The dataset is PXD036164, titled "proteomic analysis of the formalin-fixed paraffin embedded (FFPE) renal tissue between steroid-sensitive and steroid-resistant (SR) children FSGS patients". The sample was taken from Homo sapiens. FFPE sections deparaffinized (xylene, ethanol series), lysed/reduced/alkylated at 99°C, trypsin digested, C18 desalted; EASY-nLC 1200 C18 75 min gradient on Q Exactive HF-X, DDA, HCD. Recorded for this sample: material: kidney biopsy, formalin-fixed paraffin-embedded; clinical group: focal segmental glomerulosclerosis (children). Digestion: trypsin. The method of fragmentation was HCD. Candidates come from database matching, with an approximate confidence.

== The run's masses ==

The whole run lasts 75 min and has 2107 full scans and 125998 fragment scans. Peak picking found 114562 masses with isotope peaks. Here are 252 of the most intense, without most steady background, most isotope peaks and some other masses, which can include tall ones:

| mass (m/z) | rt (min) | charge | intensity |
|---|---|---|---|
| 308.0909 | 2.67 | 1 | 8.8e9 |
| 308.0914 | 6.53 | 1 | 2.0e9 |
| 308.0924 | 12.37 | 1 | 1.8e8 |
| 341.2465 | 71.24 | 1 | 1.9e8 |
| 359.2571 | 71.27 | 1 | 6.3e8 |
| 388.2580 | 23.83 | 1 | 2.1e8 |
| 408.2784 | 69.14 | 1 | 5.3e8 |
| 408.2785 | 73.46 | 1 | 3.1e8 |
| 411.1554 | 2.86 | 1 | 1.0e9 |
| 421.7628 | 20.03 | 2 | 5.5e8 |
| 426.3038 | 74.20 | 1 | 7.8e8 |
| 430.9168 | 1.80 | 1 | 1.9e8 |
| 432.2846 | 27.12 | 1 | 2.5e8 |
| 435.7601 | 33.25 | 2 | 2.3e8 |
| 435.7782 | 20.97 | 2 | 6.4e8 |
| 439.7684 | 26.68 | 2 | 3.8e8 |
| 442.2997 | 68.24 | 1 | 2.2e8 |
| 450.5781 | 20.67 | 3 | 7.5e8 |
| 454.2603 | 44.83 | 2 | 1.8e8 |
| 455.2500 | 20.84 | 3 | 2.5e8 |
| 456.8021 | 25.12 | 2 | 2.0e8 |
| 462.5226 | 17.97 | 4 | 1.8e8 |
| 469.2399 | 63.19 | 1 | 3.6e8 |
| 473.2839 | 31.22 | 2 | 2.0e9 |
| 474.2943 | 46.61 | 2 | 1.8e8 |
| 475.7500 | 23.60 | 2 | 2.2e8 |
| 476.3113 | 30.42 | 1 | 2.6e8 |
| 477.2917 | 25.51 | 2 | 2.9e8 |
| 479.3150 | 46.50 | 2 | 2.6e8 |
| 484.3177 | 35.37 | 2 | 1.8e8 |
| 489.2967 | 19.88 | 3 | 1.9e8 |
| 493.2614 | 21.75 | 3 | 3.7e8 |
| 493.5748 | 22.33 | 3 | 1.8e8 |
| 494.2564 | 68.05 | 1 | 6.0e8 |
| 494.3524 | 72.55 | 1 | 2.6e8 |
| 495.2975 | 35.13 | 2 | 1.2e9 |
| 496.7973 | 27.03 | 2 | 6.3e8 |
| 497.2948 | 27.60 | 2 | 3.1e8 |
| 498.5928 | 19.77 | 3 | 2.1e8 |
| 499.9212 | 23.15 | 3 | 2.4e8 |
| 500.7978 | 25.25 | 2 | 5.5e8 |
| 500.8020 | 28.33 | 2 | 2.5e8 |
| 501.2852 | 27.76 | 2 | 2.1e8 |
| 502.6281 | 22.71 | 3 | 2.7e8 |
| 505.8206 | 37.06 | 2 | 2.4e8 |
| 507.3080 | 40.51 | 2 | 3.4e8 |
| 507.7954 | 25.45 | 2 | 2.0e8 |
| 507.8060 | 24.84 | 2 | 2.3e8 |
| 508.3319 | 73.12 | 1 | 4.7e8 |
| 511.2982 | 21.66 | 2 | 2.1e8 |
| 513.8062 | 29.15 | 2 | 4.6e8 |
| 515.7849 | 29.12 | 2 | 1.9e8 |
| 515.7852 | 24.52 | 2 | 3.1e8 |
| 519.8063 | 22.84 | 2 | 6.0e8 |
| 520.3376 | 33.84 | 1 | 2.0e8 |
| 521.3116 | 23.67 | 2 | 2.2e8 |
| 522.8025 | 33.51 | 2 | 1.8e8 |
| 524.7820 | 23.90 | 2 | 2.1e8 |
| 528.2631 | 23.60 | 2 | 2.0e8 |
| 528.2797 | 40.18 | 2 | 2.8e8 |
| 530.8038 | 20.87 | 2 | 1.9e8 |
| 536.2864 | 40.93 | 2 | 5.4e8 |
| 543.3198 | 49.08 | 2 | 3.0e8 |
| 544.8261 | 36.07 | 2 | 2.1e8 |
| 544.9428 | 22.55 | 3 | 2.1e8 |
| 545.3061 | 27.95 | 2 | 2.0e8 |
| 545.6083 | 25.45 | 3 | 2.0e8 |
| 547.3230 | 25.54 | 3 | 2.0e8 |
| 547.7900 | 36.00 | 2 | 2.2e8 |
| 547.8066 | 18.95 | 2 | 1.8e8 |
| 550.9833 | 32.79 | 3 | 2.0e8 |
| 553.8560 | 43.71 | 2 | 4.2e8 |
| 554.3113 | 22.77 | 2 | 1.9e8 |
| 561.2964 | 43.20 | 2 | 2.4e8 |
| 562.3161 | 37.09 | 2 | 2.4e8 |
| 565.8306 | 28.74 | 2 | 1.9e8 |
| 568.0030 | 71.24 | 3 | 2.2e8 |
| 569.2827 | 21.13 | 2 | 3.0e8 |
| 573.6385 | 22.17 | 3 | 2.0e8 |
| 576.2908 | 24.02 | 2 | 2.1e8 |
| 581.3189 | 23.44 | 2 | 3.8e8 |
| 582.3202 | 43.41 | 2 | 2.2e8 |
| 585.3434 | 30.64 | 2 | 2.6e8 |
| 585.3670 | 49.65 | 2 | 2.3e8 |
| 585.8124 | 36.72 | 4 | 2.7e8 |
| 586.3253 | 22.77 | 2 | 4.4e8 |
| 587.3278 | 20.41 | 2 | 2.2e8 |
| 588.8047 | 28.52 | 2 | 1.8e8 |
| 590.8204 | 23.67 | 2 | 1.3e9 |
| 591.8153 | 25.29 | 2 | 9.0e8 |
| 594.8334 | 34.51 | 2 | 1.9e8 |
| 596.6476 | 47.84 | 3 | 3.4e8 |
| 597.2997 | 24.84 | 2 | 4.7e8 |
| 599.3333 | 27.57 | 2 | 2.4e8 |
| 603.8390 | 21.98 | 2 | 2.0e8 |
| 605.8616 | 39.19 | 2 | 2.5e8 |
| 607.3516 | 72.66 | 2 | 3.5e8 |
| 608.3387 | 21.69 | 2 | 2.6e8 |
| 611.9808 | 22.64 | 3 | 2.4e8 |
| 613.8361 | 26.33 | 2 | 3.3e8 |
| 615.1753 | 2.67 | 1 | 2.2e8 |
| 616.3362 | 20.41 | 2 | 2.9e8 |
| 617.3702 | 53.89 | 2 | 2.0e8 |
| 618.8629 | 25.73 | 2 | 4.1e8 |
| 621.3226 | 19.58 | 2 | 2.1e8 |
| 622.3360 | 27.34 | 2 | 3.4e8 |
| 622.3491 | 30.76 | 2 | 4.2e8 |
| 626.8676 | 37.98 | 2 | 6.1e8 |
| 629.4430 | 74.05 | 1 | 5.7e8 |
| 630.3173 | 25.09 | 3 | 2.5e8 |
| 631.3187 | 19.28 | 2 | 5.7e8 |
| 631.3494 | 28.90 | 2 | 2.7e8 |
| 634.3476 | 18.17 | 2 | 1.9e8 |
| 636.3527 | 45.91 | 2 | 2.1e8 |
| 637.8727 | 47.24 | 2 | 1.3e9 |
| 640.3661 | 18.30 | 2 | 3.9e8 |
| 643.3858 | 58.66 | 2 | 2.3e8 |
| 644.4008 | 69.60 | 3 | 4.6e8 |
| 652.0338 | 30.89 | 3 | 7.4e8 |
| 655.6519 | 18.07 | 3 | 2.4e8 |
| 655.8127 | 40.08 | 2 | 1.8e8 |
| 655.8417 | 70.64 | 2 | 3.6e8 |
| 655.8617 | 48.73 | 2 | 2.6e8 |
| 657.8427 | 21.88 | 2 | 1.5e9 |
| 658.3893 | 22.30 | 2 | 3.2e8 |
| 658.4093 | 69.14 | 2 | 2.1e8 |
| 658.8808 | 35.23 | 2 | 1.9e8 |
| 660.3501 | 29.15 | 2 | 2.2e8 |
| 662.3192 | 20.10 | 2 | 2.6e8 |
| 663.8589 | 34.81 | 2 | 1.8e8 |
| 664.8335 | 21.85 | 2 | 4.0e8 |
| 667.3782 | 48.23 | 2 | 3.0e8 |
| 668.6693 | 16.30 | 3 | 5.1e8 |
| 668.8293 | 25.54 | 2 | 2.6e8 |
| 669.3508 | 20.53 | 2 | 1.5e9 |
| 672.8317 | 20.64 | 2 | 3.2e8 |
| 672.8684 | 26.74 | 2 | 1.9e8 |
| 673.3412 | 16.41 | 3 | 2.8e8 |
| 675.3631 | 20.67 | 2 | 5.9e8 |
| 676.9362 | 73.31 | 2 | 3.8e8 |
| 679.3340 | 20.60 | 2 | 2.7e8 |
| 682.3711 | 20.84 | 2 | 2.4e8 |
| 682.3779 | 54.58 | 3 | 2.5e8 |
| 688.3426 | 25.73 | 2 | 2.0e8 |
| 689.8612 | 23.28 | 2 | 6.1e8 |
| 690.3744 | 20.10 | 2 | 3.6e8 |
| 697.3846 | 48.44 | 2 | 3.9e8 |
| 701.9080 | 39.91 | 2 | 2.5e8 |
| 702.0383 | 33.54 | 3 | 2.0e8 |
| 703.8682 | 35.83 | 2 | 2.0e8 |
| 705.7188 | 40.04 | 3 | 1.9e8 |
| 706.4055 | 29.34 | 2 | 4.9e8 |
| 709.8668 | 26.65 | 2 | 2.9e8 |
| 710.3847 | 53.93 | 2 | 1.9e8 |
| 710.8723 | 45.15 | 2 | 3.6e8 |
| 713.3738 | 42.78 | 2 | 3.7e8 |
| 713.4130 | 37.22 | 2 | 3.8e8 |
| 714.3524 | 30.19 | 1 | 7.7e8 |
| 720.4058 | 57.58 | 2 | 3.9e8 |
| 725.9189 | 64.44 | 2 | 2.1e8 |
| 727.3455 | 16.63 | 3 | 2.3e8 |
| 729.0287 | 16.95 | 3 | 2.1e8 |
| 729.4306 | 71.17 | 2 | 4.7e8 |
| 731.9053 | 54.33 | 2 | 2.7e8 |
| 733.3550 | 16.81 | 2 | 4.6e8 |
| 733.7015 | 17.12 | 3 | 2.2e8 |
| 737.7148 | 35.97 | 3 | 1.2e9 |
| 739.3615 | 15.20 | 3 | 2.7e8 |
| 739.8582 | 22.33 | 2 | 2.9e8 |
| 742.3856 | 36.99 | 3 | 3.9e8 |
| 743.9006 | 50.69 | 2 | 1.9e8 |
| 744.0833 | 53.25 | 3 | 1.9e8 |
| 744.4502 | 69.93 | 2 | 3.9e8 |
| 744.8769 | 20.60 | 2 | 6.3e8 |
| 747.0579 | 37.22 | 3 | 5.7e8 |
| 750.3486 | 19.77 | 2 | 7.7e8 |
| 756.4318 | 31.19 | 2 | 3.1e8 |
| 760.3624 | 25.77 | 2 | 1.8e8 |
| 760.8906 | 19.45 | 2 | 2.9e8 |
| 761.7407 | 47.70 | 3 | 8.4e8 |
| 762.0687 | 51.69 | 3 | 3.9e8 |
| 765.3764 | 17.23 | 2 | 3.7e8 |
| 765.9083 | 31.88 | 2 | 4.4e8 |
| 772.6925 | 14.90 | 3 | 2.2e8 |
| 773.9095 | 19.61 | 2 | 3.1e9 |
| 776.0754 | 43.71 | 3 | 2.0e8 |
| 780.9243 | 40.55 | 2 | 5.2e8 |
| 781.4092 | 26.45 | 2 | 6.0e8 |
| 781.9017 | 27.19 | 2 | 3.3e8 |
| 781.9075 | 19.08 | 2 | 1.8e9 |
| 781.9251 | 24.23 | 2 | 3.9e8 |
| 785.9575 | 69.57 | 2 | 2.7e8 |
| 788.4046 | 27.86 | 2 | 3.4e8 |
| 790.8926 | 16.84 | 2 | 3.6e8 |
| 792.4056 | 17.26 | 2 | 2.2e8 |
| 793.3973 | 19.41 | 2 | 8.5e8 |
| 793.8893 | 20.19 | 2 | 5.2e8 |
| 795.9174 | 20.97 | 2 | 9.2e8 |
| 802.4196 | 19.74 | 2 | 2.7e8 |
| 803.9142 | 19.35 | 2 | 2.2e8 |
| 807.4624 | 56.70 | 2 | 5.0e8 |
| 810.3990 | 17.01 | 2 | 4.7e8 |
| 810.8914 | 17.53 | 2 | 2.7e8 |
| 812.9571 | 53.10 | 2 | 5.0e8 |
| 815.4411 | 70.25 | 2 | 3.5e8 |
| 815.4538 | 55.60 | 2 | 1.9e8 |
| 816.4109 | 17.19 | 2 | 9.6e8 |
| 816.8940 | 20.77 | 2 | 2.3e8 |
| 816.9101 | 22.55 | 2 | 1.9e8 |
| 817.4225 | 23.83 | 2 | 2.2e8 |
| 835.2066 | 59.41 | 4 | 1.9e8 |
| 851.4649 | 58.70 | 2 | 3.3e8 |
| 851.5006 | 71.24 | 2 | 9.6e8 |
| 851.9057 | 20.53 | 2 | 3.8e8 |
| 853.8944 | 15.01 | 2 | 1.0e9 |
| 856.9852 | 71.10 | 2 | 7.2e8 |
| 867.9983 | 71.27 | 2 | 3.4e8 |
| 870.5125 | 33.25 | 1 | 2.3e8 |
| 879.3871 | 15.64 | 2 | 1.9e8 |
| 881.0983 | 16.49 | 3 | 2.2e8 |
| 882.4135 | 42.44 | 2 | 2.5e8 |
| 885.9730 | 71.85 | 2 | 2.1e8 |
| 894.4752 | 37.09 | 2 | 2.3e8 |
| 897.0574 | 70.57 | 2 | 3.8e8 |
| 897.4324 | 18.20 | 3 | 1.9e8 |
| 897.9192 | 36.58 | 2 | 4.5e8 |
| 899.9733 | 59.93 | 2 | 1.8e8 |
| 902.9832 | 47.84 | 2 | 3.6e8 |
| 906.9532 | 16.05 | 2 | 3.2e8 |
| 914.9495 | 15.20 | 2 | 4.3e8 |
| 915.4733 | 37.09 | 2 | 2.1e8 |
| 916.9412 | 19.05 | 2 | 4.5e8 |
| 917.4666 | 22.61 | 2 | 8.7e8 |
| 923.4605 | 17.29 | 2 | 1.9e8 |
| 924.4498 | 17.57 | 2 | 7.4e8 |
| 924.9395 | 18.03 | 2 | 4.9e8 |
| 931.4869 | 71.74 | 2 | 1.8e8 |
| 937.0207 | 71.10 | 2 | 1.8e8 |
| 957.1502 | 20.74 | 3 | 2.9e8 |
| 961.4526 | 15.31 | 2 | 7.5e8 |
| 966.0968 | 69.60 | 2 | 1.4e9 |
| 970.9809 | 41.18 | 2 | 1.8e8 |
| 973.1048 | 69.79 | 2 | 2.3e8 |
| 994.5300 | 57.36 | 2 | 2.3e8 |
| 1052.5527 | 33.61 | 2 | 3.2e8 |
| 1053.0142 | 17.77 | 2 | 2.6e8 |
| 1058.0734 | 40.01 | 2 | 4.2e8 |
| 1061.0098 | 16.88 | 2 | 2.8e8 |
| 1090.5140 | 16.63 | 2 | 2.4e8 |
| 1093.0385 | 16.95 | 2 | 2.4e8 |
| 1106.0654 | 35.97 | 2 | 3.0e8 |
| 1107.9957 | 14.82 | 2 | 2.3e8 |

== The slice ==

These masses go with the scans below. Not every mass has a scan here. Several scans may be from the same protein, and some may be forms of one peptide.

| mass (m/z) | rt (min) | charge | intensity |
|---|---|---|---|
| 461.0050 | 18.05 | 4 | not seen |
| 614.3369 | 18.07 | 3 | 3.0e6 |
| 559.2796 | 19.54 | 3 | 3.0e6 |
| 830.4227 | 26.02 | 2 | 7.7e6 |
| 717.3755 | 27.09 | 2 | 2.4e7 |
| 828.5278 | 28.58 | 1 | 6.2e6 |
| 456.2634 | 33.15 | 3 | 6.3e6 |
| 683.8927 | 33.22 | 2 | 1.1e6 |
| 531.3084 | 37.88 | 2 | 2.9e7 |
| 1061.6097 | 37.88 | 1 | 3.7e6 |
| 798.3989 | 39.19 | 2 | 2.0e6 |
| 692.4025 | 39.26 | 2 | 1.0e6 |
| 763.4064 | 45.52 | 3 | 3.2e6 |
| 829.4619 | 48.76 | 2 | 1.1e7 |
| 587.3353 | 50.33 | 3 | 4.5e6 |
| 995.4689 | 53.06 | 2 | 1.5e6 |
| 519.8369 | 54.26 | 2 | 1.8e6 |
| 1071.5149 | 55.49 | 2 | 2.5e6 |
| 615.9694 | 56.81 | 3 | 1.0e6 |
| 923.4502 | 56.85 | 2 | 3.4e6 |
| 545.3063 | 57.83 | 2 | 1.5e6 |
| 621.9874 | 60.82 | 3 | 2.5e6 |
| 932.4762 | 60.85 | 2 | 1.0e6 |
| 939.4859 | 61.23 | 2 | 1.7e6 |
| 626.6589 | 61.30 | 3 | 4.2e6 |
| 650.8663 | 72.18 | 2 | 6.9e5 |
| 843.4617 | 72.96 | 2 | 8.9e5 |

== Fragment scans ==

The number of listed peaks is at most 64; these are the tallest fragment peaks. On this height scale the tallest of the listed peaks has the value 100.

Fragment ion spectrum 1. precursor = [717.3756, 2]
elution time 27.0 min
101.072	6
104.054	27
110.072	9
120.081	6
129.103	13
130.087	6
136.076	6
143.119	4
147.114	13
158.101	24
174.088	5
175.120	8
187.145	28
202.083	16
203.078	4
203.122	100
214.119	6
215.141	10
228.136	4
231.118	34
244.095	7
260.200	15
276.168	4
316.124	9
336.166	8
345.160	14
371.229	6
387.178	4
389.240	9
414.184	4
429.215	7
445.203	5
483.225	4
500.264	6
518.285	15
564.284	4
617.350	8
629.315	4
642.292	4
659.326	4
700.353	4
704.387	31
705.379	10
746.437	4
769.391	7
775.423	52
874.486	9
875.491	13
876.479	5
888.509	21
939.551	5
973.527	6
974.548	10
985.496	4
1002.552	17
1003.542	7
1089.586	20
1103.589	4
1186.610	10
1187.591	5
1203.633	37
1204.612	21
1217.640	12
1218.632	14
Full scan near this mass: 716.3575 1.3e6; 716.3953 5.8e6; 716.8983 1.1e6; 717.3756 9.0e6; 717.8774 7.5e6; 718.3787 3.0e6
Ranking:
* MVNSNLASVEELK (99%)
Source protein: Pyruvate dehydrogenase E1 component subunit alpha, somatic form, mitochondrial (PDHA1, P08559)
Peak annotations: 147.114 [y1] | 260.200 [y2] | 389.240 [y3] | 518.285 [y4] | 617.350 [y5] | 704.387 [y6] | 775.423 [y7] | 888.509 [y8] | 1002.552 [y9] | 1089.586 [y10] | 1203.633 [y11] | 231.118 [b2] | 345.160 [b3] | 659.326 [b6] | 129.103 [y1-18] | 130.087 [y1-17] | 371.229 [y3-18] | 1186.610 [y11-17] | 414.184 [b4-18] | 642.292 [b6-17] | 203.122 [a2] | 174.088 [int. NS-28] | 202.083 [int. NS] | 214.119 [int. VN] | 228.136 [int. NL] | 316.124 [int. NSN] | 429.215 [int. NSNL] | 104.054 [M immonium]

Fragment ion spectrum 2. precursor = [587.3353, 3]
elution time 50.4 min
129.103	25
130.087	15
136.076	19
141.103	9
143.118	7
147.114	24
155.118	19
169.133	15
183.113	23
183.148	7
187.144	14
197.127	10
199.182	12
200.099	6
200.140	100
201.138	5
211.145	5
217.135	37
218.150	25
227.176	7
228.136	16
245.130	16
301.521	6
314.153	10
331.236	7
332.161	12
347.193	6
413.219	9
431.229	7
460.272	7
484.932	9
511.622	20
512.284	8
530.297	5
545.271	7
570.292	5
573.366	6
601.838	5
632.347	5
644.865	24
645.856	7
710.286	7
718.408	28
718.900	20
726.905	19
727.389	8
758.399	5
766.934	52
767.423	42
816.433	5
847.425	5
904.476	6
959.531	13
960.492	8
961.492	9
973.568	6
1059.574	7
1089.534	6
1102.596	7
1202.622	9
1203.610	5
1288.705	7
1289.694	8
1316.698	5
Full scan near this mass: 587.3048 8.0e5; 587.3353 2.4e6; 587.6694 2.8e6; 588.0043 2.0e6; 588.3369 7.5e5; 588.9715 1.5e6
Ranking:
* NLPFSVENK(me)WSLLAK (60%)
* NLPFSVE(me)NKWSLLAK (20%)
The peaks do not settle the modification site.
Source protein: Cytochrome c oxidase subunit 7C, mitochondrial (COX7C, P15954), if the peptide is right
Peak annotations, assuming the first: 147.114 [y1] | 218.150 [y2] | 331.236 [y3] | 973.568 [y8] | 1288.705 [y11] | 644.865 [y11^2] | 718.408 [y12^2] | 766.934 [y13^2] | 511.622 [y13^3] | 228.136 [b2] | 129.103 [y1-18] | 130.087 [y1-17] | 758.399 [y13-17^2] | 200.140 [a2] | 314.153 [int. PFS-18] | 332.161 [int. PFS] | 431.229 [int. PFSV]

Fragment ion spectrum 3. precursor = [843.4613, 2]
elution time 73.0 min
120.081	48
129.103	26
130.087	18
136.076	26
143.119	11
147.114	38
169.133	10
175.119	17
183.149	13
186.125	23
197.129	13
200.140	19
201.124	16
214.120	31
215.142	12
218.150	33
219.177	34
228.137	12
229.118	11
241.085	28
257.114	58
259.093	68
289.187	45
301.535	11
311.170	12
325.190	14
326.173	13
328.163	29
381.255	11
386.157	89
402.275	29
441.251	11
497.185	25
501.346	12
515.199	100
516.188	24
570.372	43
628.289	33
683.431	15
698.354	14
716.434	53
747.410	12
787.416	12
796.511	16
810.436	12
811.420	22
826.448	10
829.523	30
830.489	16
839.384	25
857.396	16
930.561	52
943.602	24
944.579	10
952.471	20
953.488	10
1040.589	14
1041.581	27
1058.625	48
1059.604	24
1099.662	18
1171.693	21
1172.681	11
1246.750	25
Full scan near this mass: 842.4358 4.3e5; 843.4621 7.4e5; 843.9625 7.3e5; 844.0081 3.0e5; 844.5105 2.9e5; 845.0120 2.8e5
Ranking:
* (fo)-VEEEIQTLSQVLAAK (85%)
Source protein: Tumor protein D52 (TPD52, P55327)
Peak annotations: 147.114 [y1] | 218.150 [y2] | 289.187 [y3] | 402.275 [y4] | 501.346 [y5] | 716.434 [y7] | 829.523 [y8] | 930.561 [y9] | 1058.625 [y10] | 1171.693 [y11] | 257.114 [b2] | 386.157 [b3] | 515.199 [b4] | 628.289 [b5] | 857.396 [b7] | 129.103 [y1-18] | 130.087 [y1-17] | 200.140 [y2-18] | 201.124 [y2-17] | 1041.581 [y10-17] | 497.185 [b4-18] | 839.384 [b7-18] | 952.471 [b8-18] | 229.118 [a2] | 197.129 [int. TL-18] | 215.142 [int. TL] | 228.137 [int. QV] | 241.085 [int. EE-18] | 259.093 [int. EE]

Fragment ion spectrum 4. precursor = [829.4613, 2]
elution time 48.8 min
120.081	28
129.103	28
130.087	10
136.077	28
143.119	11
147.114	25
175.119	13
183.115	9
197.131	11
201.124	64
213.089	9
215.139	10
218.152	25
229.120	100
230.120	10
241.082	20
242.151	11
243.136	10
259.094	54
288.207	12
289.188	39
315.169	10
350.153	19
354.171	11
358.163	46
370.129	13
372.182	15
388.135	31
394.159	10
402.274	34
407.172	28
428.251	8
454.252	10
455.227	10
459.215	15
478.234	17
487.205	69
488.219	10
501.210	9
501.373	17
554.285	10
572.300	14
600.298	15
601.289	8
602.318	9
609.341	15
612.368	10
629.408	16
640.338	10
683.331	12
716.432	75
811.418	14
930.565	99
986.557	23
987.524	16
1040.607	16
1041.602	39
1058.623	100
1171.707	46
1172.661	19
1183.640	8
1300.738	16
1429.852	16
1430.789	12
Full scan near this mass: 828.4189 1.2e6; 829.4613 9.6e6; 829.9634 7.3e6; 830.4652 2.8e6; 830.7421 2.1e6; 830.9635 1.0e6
Relative to scan 3, this peptide measures about 28.00 Da lighter. The peaks in common include scan 3's y1, y2, y3, y4, y7, y9, y10 and y11. Moved by the same mass: scan 3's b2 to 229.120, b3 to 358.163, b4 to 487.205, b5 to 600.298.
Ranking:
* VEEEIQTLSQVLAAK (99%)
Source protein: Tumor protein D52 (TPD52, P55327)
Peak annotations: 147.114 [y1] | 218.152 [y2] | 289.188 [y3] | 402.274 [y4] | 629.408 [y6] | 716.432 [y7] | 930.565 [y9] | 1058.623 [y10] | 1171.707 [y11] | 1300.738 [y12] | 229.120 [b2] | 358.163 [b3] | 487.205 [b4] | 600.298 [b5] | 129.103 [y1-18] | 130.087 [y1-17] | 612.368 [y6-17] | 1040.607 [y10-18] | 1041.602 [y10-17] | 201.124 [a2] | 459.215 [a4] | 197.131 [int. TL-18] | 215.139 [int. TL] | 241.082 [int. EE-18] | 242.151 [int. IQ] | 243.136 [int. EI] | 259.094 [int. EE] | 315.169 [int. SQV] | 370.129 [int. EEE-18] | 388.135 [int. EEE] | 428.251 [int. LSQV]

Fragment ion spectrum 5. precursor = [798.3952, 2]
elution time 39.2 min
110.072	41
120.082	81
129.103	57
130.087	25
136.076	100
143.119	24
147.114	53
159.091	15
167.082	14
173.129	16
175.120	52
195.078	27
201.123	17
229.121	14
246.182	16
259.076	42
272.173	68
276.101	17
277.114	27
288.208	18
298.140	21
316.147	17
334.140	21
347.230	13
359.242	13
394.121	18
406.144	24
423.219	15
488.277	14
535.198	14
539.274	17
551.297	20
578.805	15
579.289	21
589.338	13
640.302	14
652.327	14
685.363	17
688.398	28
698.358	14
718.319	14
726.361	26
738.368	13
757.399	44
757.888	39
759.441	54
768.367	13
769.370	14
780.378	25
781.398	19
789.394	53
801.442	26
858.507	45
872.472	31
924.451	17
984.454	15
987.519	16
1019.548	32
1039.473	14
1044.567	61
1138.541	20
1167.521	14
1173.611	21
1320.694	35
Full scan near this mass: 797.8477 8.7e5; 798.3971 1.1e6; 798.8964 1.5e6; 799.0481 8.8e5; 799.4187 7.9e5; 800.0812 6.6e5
Ranking:
* QM(ox)FEGEVASLEALR (99%)
Source protein: Fructosamine-3-kinase (FN3K, Q9H479)
Peak annotations: 175.120 [y1] | 288.208 [y2] | 359.242 [y3] | 488.277 [y4] | 688.398 [y6] | 759.441 [y7] | 858.507 [y8] | 1044.567 [y10] | 1173.611 [y11] | 1320.694 [y12] | 276.101 [b2] | 578.805 [y11-17^2] | 652.327 [y12-17^2] | 259.076 [b2-17] | 406.144 [b3-17] | 789.394 [parent-18^2] | 334.140 [int. FEG] | 120.082 [F immonium]

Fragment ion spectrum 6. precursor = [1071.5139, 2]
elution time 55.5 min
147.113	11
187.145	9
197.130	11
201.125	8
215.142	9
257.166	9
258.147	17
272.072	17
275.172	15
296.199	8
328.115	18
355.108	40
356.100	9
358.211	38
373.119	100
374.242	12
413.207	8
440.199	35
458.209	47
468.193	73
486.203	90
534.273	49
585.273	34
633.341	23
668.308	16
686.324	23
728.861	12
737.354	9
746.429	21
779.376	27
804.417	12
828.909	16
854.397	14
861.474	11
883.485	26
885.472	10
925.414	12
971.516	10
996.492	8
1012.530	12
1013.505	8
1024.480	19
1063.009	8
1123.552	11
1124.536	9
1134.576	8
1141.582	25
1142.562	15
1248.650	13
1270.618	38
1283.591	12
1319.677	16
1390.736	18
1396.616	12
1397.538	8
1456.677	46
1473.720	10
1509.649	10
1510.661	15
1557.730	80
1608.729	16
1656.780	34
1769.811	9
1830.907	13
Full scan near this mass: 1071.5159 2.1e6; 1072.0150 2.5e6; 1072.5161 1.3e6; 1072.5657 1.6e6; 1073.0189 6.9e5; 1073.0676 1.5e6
Ranking:
* C(cam)Q(-nh3)TIVTWEEEHLVC(cam)VQK (75%)
Source protein: Retinol-binding protein 5 (RBP5, P82980), if the peptide is right
Peak annotations: 147.113 [y1] | 275.172 [y2] | 374.242 [y3] | 534.273 [y4] | 633.341 [y5] | 746.429 [y6] | 883.485 [y7] | 1012.530 [y8] | 1141.582 [y9] | 1270.618 [y10] | 1456.677 [y11] | 1557.730 [y12] | 779.376 [y12^2] | 828.909 [y13^2] | 272.072 [b2] | 373.119 [b3] | 486.203 [b4] | 585.273 [b5] | 686.324 [b6] | 1608.729 [b13] | 258.147 [y2-17] | 1123.552 [y9-18] | 1124.536 [y9-17] | 355.108 [b3-18] | 468.193 [b4-18] | 668.308 [b6-18] | 854.397 [b7-18] | 925.414 [b15-18^2] | 458.209 [a4] | 187.145 [int. TI-28] | 197.130 [int. TI-18] | 201.125 [int. VT] | 215.142 [int. TI]

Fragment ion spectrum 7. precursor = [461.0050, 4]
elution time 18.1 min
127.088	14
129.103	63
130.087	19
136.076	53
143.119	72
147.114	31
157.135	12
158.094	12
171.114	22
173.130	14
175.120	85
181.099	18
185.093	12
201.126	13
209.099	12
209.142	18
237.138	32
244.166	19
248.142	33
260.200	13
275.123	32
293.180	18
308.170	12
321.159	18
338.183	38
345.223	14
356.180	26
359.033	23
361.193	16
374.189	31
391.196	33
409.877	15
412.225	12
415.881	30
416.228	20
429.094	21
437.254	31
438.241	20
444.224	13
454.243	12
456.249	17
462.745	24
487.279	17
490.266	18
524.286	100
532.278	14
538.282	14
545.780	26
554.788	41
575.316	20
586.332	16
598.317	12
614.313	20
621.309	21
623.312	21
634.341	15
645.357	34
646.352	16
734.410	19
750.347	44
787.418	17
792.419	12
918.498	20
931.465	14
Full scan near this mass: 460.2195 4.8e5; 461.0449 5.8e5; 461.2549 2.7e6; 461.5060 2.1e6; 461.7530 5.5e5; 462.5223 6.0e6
Ranking:
* HVVPAQVHVNGGALASER (90%)
Source protein: Tensin-1 (TNS1, Q9HBL0)
Peak annotations: 175.120 [y1] | 391.196 [y3] | 575.316 [y5] | 646.352 [y6] | 237.138 [b2] | 598.317 [b12^2] | 158.094 [y1-17] | 444.224 [y4-18] | 308.170 [b6-17^2] | 209.142 [a2]

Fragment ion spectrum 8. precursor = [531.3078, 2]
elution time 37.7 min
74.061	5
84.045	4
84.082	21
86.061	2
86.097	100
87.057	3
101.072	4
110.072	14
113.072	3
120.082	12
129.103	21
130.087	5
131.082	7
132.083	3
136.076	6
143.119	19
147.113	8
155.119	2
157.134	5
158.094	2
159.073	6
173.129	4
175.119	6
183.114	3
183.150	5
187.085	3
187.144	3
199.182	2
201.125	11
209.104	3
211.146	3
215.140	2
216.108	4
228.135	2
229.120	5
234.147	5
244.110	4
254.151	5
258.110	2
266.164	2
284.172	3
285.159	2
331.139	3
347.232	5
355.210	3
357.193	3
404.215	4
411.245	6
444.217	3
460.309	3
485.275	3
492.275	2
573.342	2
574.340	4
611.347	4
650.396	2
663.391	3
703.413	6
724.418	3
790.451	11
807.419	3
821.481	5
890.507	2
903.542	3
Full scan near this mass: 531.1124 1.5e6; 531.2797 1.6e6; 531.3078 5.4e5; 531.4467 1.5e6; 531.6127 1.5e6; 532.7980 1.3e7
Ranking:
* GTLSGWILSK (99%)
Source protein: Calnexin (CANX, P27824)
Peak annotations: 147.113 [y1] | 234.147 [y2] | 347.232 [y3] | 460.309 [y4] | 703.413 [y6] | 790.451 [y7] | 903.542 [y8] | 129.103 [y1-18] | 130.087 [y1-17] | 254.151 [b3-18] | 131.082 [a2] | 357.193 [int. GWI] | 74.061 [T immonium] | 84.082 [K-17 immonium] | 86.097 [L/I immonium]

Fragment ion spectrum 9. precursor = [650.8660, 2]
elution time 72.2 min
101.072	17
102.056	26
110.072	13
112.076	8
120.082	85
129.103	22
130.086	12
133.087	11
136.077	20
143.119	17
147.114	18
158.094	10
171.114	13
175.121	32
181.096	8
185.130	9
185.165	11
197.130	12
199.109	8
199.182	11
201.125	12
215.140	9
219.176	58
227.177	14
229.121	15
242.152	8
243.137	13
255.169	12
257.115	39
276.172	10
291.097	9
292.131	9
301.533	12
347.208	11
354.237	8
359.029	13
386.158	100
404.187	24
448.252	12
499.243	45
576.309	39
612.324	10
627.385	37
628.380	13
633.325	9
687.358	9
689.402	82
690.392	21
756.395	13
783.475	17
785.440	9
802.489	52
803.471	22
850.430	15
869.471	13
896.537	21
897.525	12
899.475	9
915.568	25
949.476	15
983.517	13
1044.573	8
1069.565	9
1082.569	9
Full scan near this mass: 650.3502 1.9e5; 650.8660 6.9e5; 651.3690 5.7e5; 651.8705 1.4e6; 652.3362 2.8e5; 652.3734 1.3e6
Ranking:
* (fo)-DLELLIQTATR (85%)
Source protein: Nucleobindin-1 (NUCB1, Q02818)
Peak annotations: 175.121 [y1] | 276.172 [y2] | 347.208 [y3] | 448.252 [y4] | 576.309 [y5] | 689.402 [y6] | 802.489 [y7] | 915.568 [y8] | 257.115 [b2] | 386.158 [b3] | 499.243 [b4] | 612.324 [b5] | 158.094 [y1-17] | 785.440 [y7-17] | 229.121 [a2] | 101.072 [Q immonium] | 102.056 [E immonium]

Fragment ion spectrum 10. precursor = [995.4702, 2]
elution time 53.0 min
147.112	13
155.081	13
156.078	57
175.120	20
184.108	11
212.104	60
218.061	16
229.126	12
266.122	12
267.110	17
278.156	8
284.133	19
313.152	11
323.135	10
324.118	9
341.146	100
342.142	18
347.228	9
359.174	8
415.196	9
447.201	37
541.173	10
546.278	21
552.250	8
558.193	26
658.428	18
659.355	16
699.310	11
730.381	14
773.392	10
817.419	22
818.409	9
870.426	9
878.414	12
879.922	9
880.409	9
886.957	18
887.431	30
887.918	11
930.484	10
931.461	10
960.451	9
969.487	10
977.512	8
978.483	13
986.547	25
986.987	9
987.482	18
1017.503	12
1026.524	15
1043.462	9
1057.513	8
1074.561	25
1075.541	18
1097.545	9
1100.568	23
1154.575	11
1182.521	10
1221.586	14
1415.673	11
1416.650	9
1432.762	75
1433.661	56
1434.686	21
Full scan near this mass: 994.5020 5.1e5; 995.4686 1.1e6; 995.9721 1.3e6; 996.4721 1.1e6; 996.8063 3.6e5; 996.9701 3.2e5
Ranking:
* GC(cam)PNEPNFGSLSALVYQH (99%)
Source protein: Tensin-1 (TNS1, Q9HBL0)
Peak annotations: 156.078 [y1] | 284.133 [y2] | 447.201 [y3] | 546.278 [y4] | 659.355 [y5] | 730.381 [y6] | 817.419 [y7] | 1074.561 [y10] | 218.061 [b2] | 558.193 [b5] | 267.110 [y2-17] | 1415.673 [y13-17] | 878.414 [y16-17^2] | 541.173 [b5-17] | 323.135 [int. PNE-18] | 341.146 [int. PNE] | 359.174 [int. PNF] | 699.310 [int. PNEPNF]

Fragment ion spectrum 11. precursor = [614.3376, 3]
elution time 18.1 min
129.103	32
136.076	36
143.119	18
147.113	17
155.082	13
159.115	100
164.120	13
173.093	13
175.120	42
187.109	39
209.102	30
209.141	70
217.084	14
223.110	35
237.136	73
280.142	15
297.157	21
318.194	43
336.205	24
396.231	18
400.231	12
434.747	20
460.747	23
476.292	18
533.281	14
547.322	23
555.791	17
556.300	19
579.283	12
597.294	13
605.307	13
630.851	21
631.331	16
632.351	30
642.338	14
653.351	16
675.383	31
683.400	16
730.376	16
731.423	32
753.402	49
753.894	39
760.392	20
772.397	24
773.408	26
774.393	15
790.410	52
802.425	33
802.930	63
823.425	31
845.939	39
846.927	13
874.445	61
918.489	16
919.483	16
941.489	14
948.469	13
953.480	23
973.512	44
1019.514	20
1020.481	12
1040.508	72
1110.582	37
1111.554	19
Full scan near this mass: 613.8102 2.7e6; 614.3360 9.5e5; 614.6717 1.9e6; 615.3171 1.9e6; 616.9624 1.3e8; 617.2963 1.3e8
Ranking:
* HVVPAQVHVNGGALASER (90%)
Source protein: Tensin-1 (TNS1, Q9HBL0)
Peak annotations: 175.120 [y1] | 760.392 [y8] | 874.445 [y9] | 973.512 [y10] | 1110.582 [y11] | 555.791 [y11^2] | 753.402 [y15^2] | 802.930 [y16^2] | 237.136 [b2] | 336.205 [b3] | 632.351 [b6] | 731.423 [b7] | 434.747 [b8^2] | 223.110 [y4-17^2] | 318.194 [b3-18] | 209.141 [a2] | 297.157 [int. PAQ]

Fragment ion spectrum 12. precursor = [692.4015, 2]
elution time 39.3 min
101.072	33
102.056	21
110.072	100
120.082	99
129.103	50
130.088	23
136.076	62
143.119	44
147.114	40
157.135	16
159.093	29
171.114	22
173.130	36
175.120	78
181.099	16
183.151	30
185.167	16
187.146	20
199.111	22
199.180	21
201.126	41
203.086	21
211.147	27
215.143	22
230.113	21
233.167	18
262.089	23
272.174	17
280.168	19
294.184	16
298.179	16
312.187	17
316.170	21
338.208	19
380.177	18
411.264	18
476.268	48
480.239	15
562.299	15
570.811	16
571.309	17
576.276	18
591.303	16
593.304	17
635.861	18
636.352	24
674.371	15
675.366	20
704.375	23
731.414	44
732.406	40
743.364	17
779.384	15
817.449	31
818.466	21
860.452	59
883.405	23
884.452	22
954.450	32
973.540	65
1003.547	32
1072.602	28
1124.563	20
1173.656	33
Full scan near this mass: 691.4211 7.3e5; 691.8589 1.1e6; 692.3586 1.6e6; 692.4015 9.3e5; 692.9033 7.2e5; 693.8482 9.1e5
Ranking:
* LPTVLESELVQR (99%)
Source protein: Rho guanine nucleotide exchange factor 18 (ARHGEF18, Q6ZSZ5)
Peak annotations: 175.120 [y1] | 731.414 [y6] | 860.452 [y7] | 973.540 [y8] | 1072.602 [y9] | 1173.656 [y10] | 635.861 [y11^2] | 211.147 [b2] | 312.187 [b3] | 411.264 [b4] | 294.184 [b3-18] | 183.151 [a2] | 280.168 [int. PTV-18] | 298.179 [int. PTV] | 101.072 [Q immonium] | 102.056 [E immonium]

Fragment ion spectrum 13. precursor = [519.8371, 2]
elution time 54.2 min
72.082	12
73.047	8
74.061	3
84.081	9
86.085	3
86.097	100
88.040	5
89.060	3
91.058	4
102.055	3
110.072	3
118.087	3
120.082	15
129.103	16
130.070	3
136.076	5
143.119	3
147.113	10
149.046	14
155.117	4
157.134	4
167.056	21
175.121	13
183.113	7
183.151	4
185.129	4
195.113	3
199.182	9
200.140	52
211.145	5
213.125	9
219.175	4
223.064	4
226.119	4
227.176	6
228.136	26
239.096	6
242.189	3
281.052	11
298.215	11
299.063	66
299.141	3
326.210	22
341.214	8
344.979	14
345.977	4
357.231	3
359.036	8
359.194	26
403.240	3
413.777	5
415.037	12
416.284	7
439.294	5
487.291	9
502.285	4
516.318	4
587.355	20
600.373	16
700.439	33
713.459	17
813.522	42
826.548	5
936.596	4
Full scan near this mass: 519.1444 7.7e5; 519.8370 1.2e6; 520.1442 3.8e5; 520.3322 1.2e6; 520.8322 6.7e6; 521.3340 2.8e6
Ranking:
* (fo)-IALLLKPDK (85%)
Source protein: Retinol-binding protein 5 (RBP5, P82980)
Peak annotations: 147.113 [y1] | 359.194 [y3] | 487.291 [y4] | 600.373 [y5] | 713.459 [y6] | 357.231 [y6^2] | 826.548 [y7] | 413.777 [y7^2] | 213.125 [b2] | 326.210 [b3] | 439.294 [b4] | 129.103 [y1-18] | 195.113 [b2-18] | 185.129 [a2] | 298.215 [a3] | 84.081 [K-17 immonium] | 86.097 [L/I immonium] | 88.040 [D immonium]

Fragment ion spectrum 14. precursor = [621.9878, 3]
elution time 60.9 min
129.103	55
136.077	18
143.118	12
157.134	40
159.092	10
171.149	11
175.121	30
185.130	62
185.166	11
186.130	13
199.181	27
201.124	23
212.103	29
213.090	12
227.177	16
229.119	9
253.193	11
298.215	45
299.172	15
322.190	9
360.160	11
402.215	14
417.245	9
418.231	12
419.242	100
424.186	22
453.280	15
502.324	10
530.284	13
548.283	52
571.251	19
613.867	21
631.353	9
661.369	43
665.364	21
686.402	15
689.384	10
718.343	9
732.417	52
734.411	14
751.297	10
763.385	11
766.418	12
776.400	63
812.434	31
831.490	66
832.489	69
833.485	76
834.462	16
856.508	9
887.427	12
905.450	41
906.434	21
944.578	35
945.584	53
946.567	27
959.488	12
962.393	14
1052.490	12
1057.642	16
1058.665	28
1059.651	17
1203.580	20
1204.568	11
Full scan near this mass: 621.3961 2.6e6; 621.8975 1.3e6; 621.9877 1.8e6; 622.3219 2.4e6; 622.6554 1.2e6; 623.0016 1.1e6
Ranking:
* KIPNPDFFEDLEPFR (99%)
Source protein: Calnexin (CANX, P27824)
Peak annotations: 175.121 [y1] | 322.190 [y2] | 419.242 [y3] | 548.283 [y4] | 661.369 [y5] | 776.400 [y6] | 905.450 [y7] | 1052.490 [y8] | 453.280 [b4] | 665.364 [b6] | 812.434 [b7] | 959.488 [b8] | 1203.580 [b10] | 402.215 [y3-17] | 887.427 [y7-18] | 360.160 [int. PDF] | 424.186 [int. FFE] | 571.251 [int. PNPDF] | 751.297 [int. PDFFED]

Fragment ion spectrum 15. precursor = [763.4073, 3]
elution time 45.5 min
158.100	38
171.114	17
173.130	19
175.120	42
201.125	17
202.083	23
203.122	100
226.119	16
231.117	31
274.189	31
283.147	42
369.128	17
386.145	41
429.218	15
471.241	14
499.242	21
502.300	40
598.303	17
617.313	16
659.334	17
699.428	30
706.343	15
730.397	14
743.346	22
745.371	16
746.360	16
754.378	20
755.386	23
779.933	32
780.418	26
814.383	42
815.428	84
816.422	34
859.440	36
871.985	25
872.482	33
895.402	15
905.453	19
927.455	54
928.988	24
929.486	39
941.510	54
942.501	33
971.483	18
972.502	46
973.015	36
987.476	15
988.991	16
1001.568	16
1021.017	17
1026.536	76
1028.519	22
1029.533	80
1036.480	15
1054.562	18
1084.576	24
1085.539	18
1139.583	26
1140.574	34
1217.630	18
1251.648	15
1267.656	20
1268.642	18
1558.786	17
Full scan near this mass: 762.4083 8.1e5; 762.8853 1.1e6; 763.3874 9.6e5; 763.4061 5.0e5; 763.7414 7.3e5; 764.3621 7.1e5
Ranking:
* MVNSNLASVEELK(me)EIDVEVR (80%)
Source protein: Pyruvate dehydrogenase E1 component subunit alpha, somatic form, mitochondrial (PDHA1, P08559), if the peptide is right
Peak annotations: 175.120 [y1] | 274.189 [y2] | 502.300 [y4] | 617.313 [y5] | 730.397 [y6] | 859.440 [y7] | 1001.568 [y8] | 779.933 [y13^2] | 815.428 [y14^2] | 871.985 [y15^2] | 928.988 [y16^2] | 972.502 [y17^2] | 1029.533 [y18^2] | 231.117 [b2] | 1558.786 [b14] | 1021.017 [y18-17^2] | 203.122 [a2] | 872.482 [y15^2 M+1] | 929.486 [y16^2 M+1]

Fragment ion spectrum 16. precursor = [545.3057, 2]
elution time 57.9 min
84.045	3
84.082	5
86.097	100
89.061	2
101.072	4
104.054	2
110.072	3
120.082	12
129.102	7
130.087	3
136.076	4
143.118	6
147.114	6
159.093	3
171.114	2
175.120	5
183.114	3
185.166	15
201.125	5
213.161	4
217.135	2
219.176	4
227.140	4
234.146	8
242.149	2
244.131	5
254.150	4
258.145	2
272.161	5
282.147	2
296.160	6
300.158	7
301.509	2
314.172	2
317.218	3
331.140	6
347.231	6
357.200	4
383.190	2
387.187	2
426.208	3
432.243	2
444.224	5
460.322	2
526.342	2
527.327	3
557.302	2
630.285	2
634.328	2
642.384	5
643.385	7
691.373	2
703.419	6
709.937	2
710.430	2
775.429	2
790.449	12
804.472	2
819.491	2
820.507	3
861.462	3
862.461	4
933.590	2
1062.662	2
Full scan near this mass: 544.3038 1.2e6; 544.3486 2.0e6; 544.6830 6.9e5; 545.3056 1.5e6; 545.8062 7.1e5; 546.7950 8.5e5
Compared with scan 8, this peptide measures about 28.00 Da heavier. Shared peaks include scan 8's y1, y2, y3, y6 and y7.
Ranking:
* (fo)-GTLSGWILSK (85%)
Source protein: Calnexin (CANX, P27824)
Peak annotations: 147.114 [y1] | 234.146 [y2] | 347.231 [y3] | 460.322 [y4] | 703.419 [y6] | 790.449 [y7] | 300.158 [b3] | 387.187 [b4] | 630.285 [b6] | 129.102 [y1-18] | 130.087 [y1-17] | 282.147 [b3-18] | 272.161 [a3] | 183.114 [int. LS-18] | 201.125 [int. LS] | 258.145 [int. LSG] | 331.140 [int. SGW] | 444.224 [int. LSGW] | 84.082 [K-17 immonium] | 86.097 [L/I immonium] | 159.093 [W immonium]

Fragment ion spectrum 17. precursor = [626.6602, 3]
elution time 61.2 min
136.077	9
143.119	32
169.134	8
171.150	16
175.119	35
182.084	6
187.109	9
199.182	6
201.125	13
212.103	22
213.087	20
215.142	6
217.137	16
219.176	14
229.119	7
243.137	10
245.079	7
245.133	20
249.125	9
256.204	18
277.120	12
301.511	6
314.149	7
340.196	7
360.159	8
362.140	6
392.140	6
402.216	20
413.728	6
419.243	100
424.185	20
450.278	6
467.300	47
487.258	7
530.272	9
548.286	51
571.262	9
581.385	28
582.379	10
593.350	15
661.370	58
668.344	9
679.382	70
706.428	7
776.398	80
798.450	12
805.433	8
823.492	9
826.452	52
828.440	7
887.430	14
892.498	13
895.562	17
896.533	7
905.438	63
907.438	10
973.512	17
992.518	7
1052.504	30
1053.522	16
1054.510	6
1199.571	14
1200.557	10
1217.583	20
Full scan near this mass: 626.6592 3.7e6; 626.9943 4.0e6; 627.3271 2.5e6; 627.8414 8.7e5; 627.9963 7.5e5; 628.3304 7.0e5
Relative to scan 14, this peptide measures about 14.02 Da heavier. The peaks in common include scan 14's y1, y3, y4, y5, y6, y7 and y8. Moved by the same mass: scan 14's b4 to 467.300, b6 to 679.382, b7 to 826.452, b8 to 973.512, b10 to 1217.583.
Ranking:
* K(me)IPNPDFFEDLEPFR (90%)
Source protein: Calnexin (CANX, P27824)
Peak annotations: 175.119 [y1] | 419.243 [y3] | 548.286 [y4] | 661.370 [y5] | 776.398 [y6] | 905.438 [y7] | 1052.504 [y8] | 1199.571 [y9] | 256.204 [b2] | 467.300 [b4] | 679.382 [b6] | 340.196 [b6^2] | 826.452 [b7] | 413.728 [b7^2] | 973.512 [b8] | 487.258 [b8^2] | 1217.583 [b10] | 402.216 [y3-17] | 530.272 [y4-18] | 887.430 [y7-18] | 450.278 [b4-17] | 1200.557 [b10-17] | 798.450 [a7] | 201.125 [int. DL-28] | 212.103 [int. PN] | 213.087 [int. PD] | 215.142 [int. LE-28] | 229.119 [int. DL] | 243.137 [int. LE] | 245.079 [int. ED] | 249.125 [int. FE-28] | 277.120 [int. FE] | 360.159 [int. PDF] | 424.185 [int. PNPD]

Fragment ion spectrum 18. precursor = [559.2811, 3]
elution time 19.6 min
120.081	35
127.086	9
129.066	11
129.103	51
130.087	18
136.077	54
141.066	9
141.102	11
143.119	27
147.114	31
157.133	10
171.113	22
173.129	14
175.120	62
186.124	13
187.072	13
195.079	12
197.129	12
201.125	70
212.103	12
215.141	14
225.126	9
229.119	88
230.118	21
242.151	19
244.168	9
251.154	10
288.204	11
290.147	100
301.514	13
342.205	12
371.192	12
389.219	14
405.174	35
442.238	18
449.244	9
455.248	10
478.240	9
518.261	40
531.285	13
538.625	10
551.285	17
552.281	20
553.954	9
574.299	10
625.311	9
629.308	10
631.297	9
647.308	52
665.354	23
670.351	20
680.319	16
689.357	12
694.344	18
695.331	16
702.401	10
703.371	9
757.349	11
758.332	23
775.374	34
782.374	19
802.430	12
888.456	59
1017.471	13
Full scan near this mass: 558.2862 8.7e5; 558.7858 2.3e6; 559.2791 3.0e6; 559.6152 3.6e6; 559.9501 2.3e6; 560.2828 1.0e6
Ranking:
* LGEQM(ox)ADLHLYNQK (99%)
Source protein: Fructosamine-3-kinase (FN3K, Q9H479)
Peak annotations: 147.114 [y1] | 389.219 [y3] | 552.281 [y4] | 665.354 [y5] | 802.430 [y6] | 551.285 [y9^2] | 171.113 [b2] | 129.103 [y1-18] | 130.087 [y1-17] | 680.319 [y11-17^2] | 143.119 [a2] | 136.077 [Y immonium]

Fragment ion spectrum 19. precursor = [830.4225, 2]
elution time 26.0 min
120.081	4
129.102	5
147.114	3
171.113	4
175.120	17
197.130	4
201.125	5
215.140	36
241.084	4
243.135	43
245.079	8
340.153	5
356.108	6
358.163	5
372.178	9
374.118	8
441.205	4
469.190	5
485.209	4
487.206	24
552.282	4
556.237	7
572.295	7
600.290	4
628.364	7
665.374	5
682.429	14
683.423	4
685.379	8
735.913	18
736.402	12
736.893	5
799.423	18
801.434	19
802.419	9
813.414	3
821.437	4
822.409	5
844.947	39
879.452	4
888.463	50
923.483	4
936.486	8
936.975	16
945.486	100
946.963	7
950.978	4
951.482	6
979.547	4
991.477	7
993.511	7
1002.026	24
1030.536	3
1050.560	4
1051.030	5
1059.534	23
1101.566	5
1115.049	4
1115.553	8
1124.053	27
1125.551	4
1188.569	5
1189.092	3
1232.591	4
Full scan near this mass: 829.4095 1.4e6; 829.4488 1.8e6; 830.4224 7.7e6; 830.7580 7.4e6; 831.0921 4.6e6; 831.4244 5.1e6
Compared with scan 18, this peptide measures about 15.99 Da lighter. Shared peaks include that scan's b2, y1, y4 and y6.
Ranking:
* LGEQMADLHLYNQK (90%)
Source protein: Fructosamine-3-kinase (FN3K, Q9H479)
Peak annotations: 147.114 [y1] | 552.282 [y4] | 665.374 [y5] | 802.419 [y6] | 1030.536 [y8] | 1101.566 [y9] | 1232.591 [y10] | 171.113 [b2] | 129.102 [y1-18]

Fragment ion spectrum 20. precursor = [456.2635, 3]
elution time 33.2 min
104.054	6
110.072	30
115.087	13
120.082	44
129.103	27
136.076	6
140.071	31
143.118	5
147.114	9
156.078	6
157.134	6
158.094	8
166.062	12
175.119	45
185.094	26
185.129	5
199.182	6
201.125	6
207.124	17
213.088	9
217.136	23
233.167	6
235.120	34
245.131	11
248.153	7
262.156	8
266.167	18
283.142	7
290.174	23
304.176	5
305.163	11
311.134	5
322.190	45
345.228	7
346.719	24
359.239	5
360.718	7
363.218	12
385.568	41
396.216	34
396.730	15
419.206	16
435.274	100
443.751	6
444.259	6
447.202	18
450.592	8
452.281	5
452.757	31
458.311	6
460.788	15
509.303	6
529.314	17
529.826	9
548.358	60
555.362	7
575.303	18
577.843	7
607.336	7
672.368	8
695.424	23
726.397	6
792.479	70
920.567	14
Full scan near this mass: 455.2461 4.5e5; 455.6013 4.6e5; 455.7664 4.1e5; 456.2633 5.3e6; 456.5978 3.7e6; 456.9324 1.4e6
Ranking:
* (pyro)-QTPHKPFLLFR (99%)
Source protein: Long-chain fatty acid transport protein 2 (SLC27A2, O14975)
Peak annotations: 175.119 [y1] | 322.190 [y2] | 435.274 [y3] | 548.358 [y4] | 695.424 [y5] | 792.479 [y6] | 920.567 [y7] | 460.788 [y7^2] | 529.314 [y8^2] | 577.843 [y9^2] | 385.568 [y9^3] | 213.088 [b2] | 447.202 [b4] | 575.303 [b5] | 158.094 [y1-17] | 304.176 [y2-18] | 305.163 [y2-17] | 266.167 [y4-17^2] | 452.281 [y7-17^2] | 185.094 [a2] | 419.206 [a4] | 450.592 [parent-17^3] | 207.124 [int. PH-28] | 217.136 [int. PF-28] | 235.120 [int. PH] | 245.131 [int. PF] | 363.218 [int. PHK] | 607.336 [int. PHKPF] | 110.072 [H immonium] | 120.082 [F immonium]

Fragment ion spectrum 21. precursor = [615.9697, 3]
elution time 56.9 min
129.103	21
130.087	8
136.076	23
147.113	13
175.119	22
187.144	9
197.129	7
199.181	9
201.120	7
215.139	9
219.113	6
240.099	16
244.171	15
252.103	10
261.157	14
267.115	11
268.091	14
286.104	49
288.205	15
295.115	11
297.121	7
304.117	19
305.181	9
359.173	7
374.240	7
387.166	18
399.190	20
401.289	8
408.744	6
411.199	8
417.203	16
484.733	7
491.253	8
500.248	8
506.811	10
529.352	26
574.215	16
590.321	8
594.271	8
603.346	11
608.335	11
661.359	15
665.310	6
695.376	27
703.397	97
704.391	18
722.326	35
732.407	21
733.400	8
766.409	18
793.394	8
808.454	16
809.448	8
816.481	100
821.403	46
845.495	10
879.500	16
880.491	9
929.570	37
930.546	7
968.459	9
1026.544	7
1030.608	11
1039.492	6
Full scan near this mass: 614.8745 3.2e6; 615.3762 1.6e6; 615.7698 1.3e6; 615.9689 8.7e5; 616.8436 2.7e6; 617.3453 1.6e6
Ranking:
* MYVPMTEDIYNAISAK (90%)
Source protein: Long-chain fatty acid transport protein 2 (SLC27A2, O14975)
Peak annotations: 147.113 [y1] | 305.181 [y3] | 603.346 [y6] | 766.409 [y7] | 879.500 [y8] | 295.115 [b2] | 129.103 [y1-18] | 130.087 [y1-17] | 201.120 [y2-17] | 267.115 [a2] | 136.076 [Y immonium]
Another precursor seems to contribute: NHQDVAGVFALSSFLNK, 3+, precursor 616.33. Ions: 261.157 [y2] | 374.240 [y3] | 695.376 [y6] | 722.326 [b7] | 808.454 [y7] | 968.459 [b9] | 1039.492 [b10]

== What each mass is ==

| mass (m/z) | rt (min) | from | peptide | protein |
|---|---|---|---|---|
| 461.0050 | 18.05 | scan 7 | HVVPAQVHVNGGALASER | TNS1 |
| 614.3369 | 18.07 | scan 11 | HVVPAQVHVNGGALASER | TNS1 |
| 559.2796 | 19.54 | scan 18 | LGEQM(ox)ADLHLYNQK | FN3K |
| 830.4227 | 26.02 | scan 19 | LGEQMADLHLYNQK | FN3K |
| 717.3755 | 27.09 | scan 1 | MVNSNLASVEELK | PDHA1 |
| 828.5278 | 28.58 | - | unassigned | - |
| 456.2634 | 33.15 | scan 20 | (pyro)-QTPHKPFLLFR | SLC27A2 |
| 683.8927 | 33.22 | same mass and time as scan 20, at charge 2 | (pyro)-QTPHKPFLLFR | SLC27A2 |
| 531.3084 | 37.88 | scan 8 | GTLSGWILSK | CANX |
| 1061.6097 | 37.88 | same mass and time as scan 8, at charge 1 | GTLSGWILSK | CANX |
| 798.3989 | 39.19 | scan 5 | QM(ox)FEGEVASLEALR | FN3K |
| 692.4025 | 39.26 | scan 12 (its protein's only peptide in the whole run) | LPTVLESELVQR | ARHGEF18 (rests on one peptide) |
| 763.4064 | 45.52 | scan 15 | MVNSNLASVEELK(me)EIDVEVR (uncertain) | PDHA1, if the peptide is right |
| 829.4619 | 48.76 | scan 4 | VEEEIQTLSQVLAAK | TPD52 |
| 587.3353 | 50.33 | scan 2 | NLPFSVENK(me)WSLLAK (uncertain) | COX7C, if the peptide is right |
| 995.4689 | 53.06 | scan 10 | GC(cam)PNEPNFGSLSALVYQH | TNS1 |
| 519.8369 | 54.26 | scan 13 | (fo)-IALLLKPDK | RBP5 |
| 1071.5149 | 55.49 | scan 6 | C(cam)Q(-nh3)TIVTWEEEHLVC(cam)VQK (uncertain) | RBP5, if the peptide is right |
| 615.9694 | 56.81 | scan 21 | MYVPMTEDIYNAISAK | SLC27A2 |
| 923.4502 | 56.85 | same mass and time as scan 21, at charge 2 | MYVPMTEDIYNAISAK | SLC27A2 |
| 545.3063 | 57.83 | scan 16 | (fo)-GTLSGWILSK | CANX |
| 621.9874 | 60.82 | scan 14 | KIPNPDFFEDLEPFR | CANX |
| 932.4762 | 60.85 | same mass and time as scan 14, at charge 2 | KIPNPDFFEDLEPFR | CANX |
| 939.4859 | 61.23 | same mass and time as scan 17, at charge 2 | K(me)IPNPDFFEDLEPFR | CANX |
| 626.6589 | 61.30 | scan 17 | K(me)IPNPDFFEDLEPFR | CANX |
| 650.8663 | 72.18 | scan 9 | (fo)-DLELLIQTATR | NUCB1 |
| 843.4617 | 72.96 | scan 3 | (fo)-VEEEIQTLSQVLAAK | TPD52 |

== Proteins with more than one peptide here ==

- Scans 5, 18 and 19: 2 peptides of Fructosamine-3-kinase (FN3K, Q9H479). These scans cover residues 50-63 and 103-116 of its 309 residues.
- Scans 7, 10 and 11: 2 peptides of Tensin-1 (TNS1, Q9HBL0). These scans cover residues 604-621 and 1644-1661 of its 1839 residues.
- Scans 8, 14, 16 and 17: 2 peptides of Calnexin (CANX, P27824). These scans cover residues 78-87 and 401-415 of its 592 residues.
- Scans 20 and 21: 2 peptides of Long-chain fatty acid transport protein 2 (SLC27A2, O14975). These scans cover residues 65-75 and 601-616 of its 620 residues.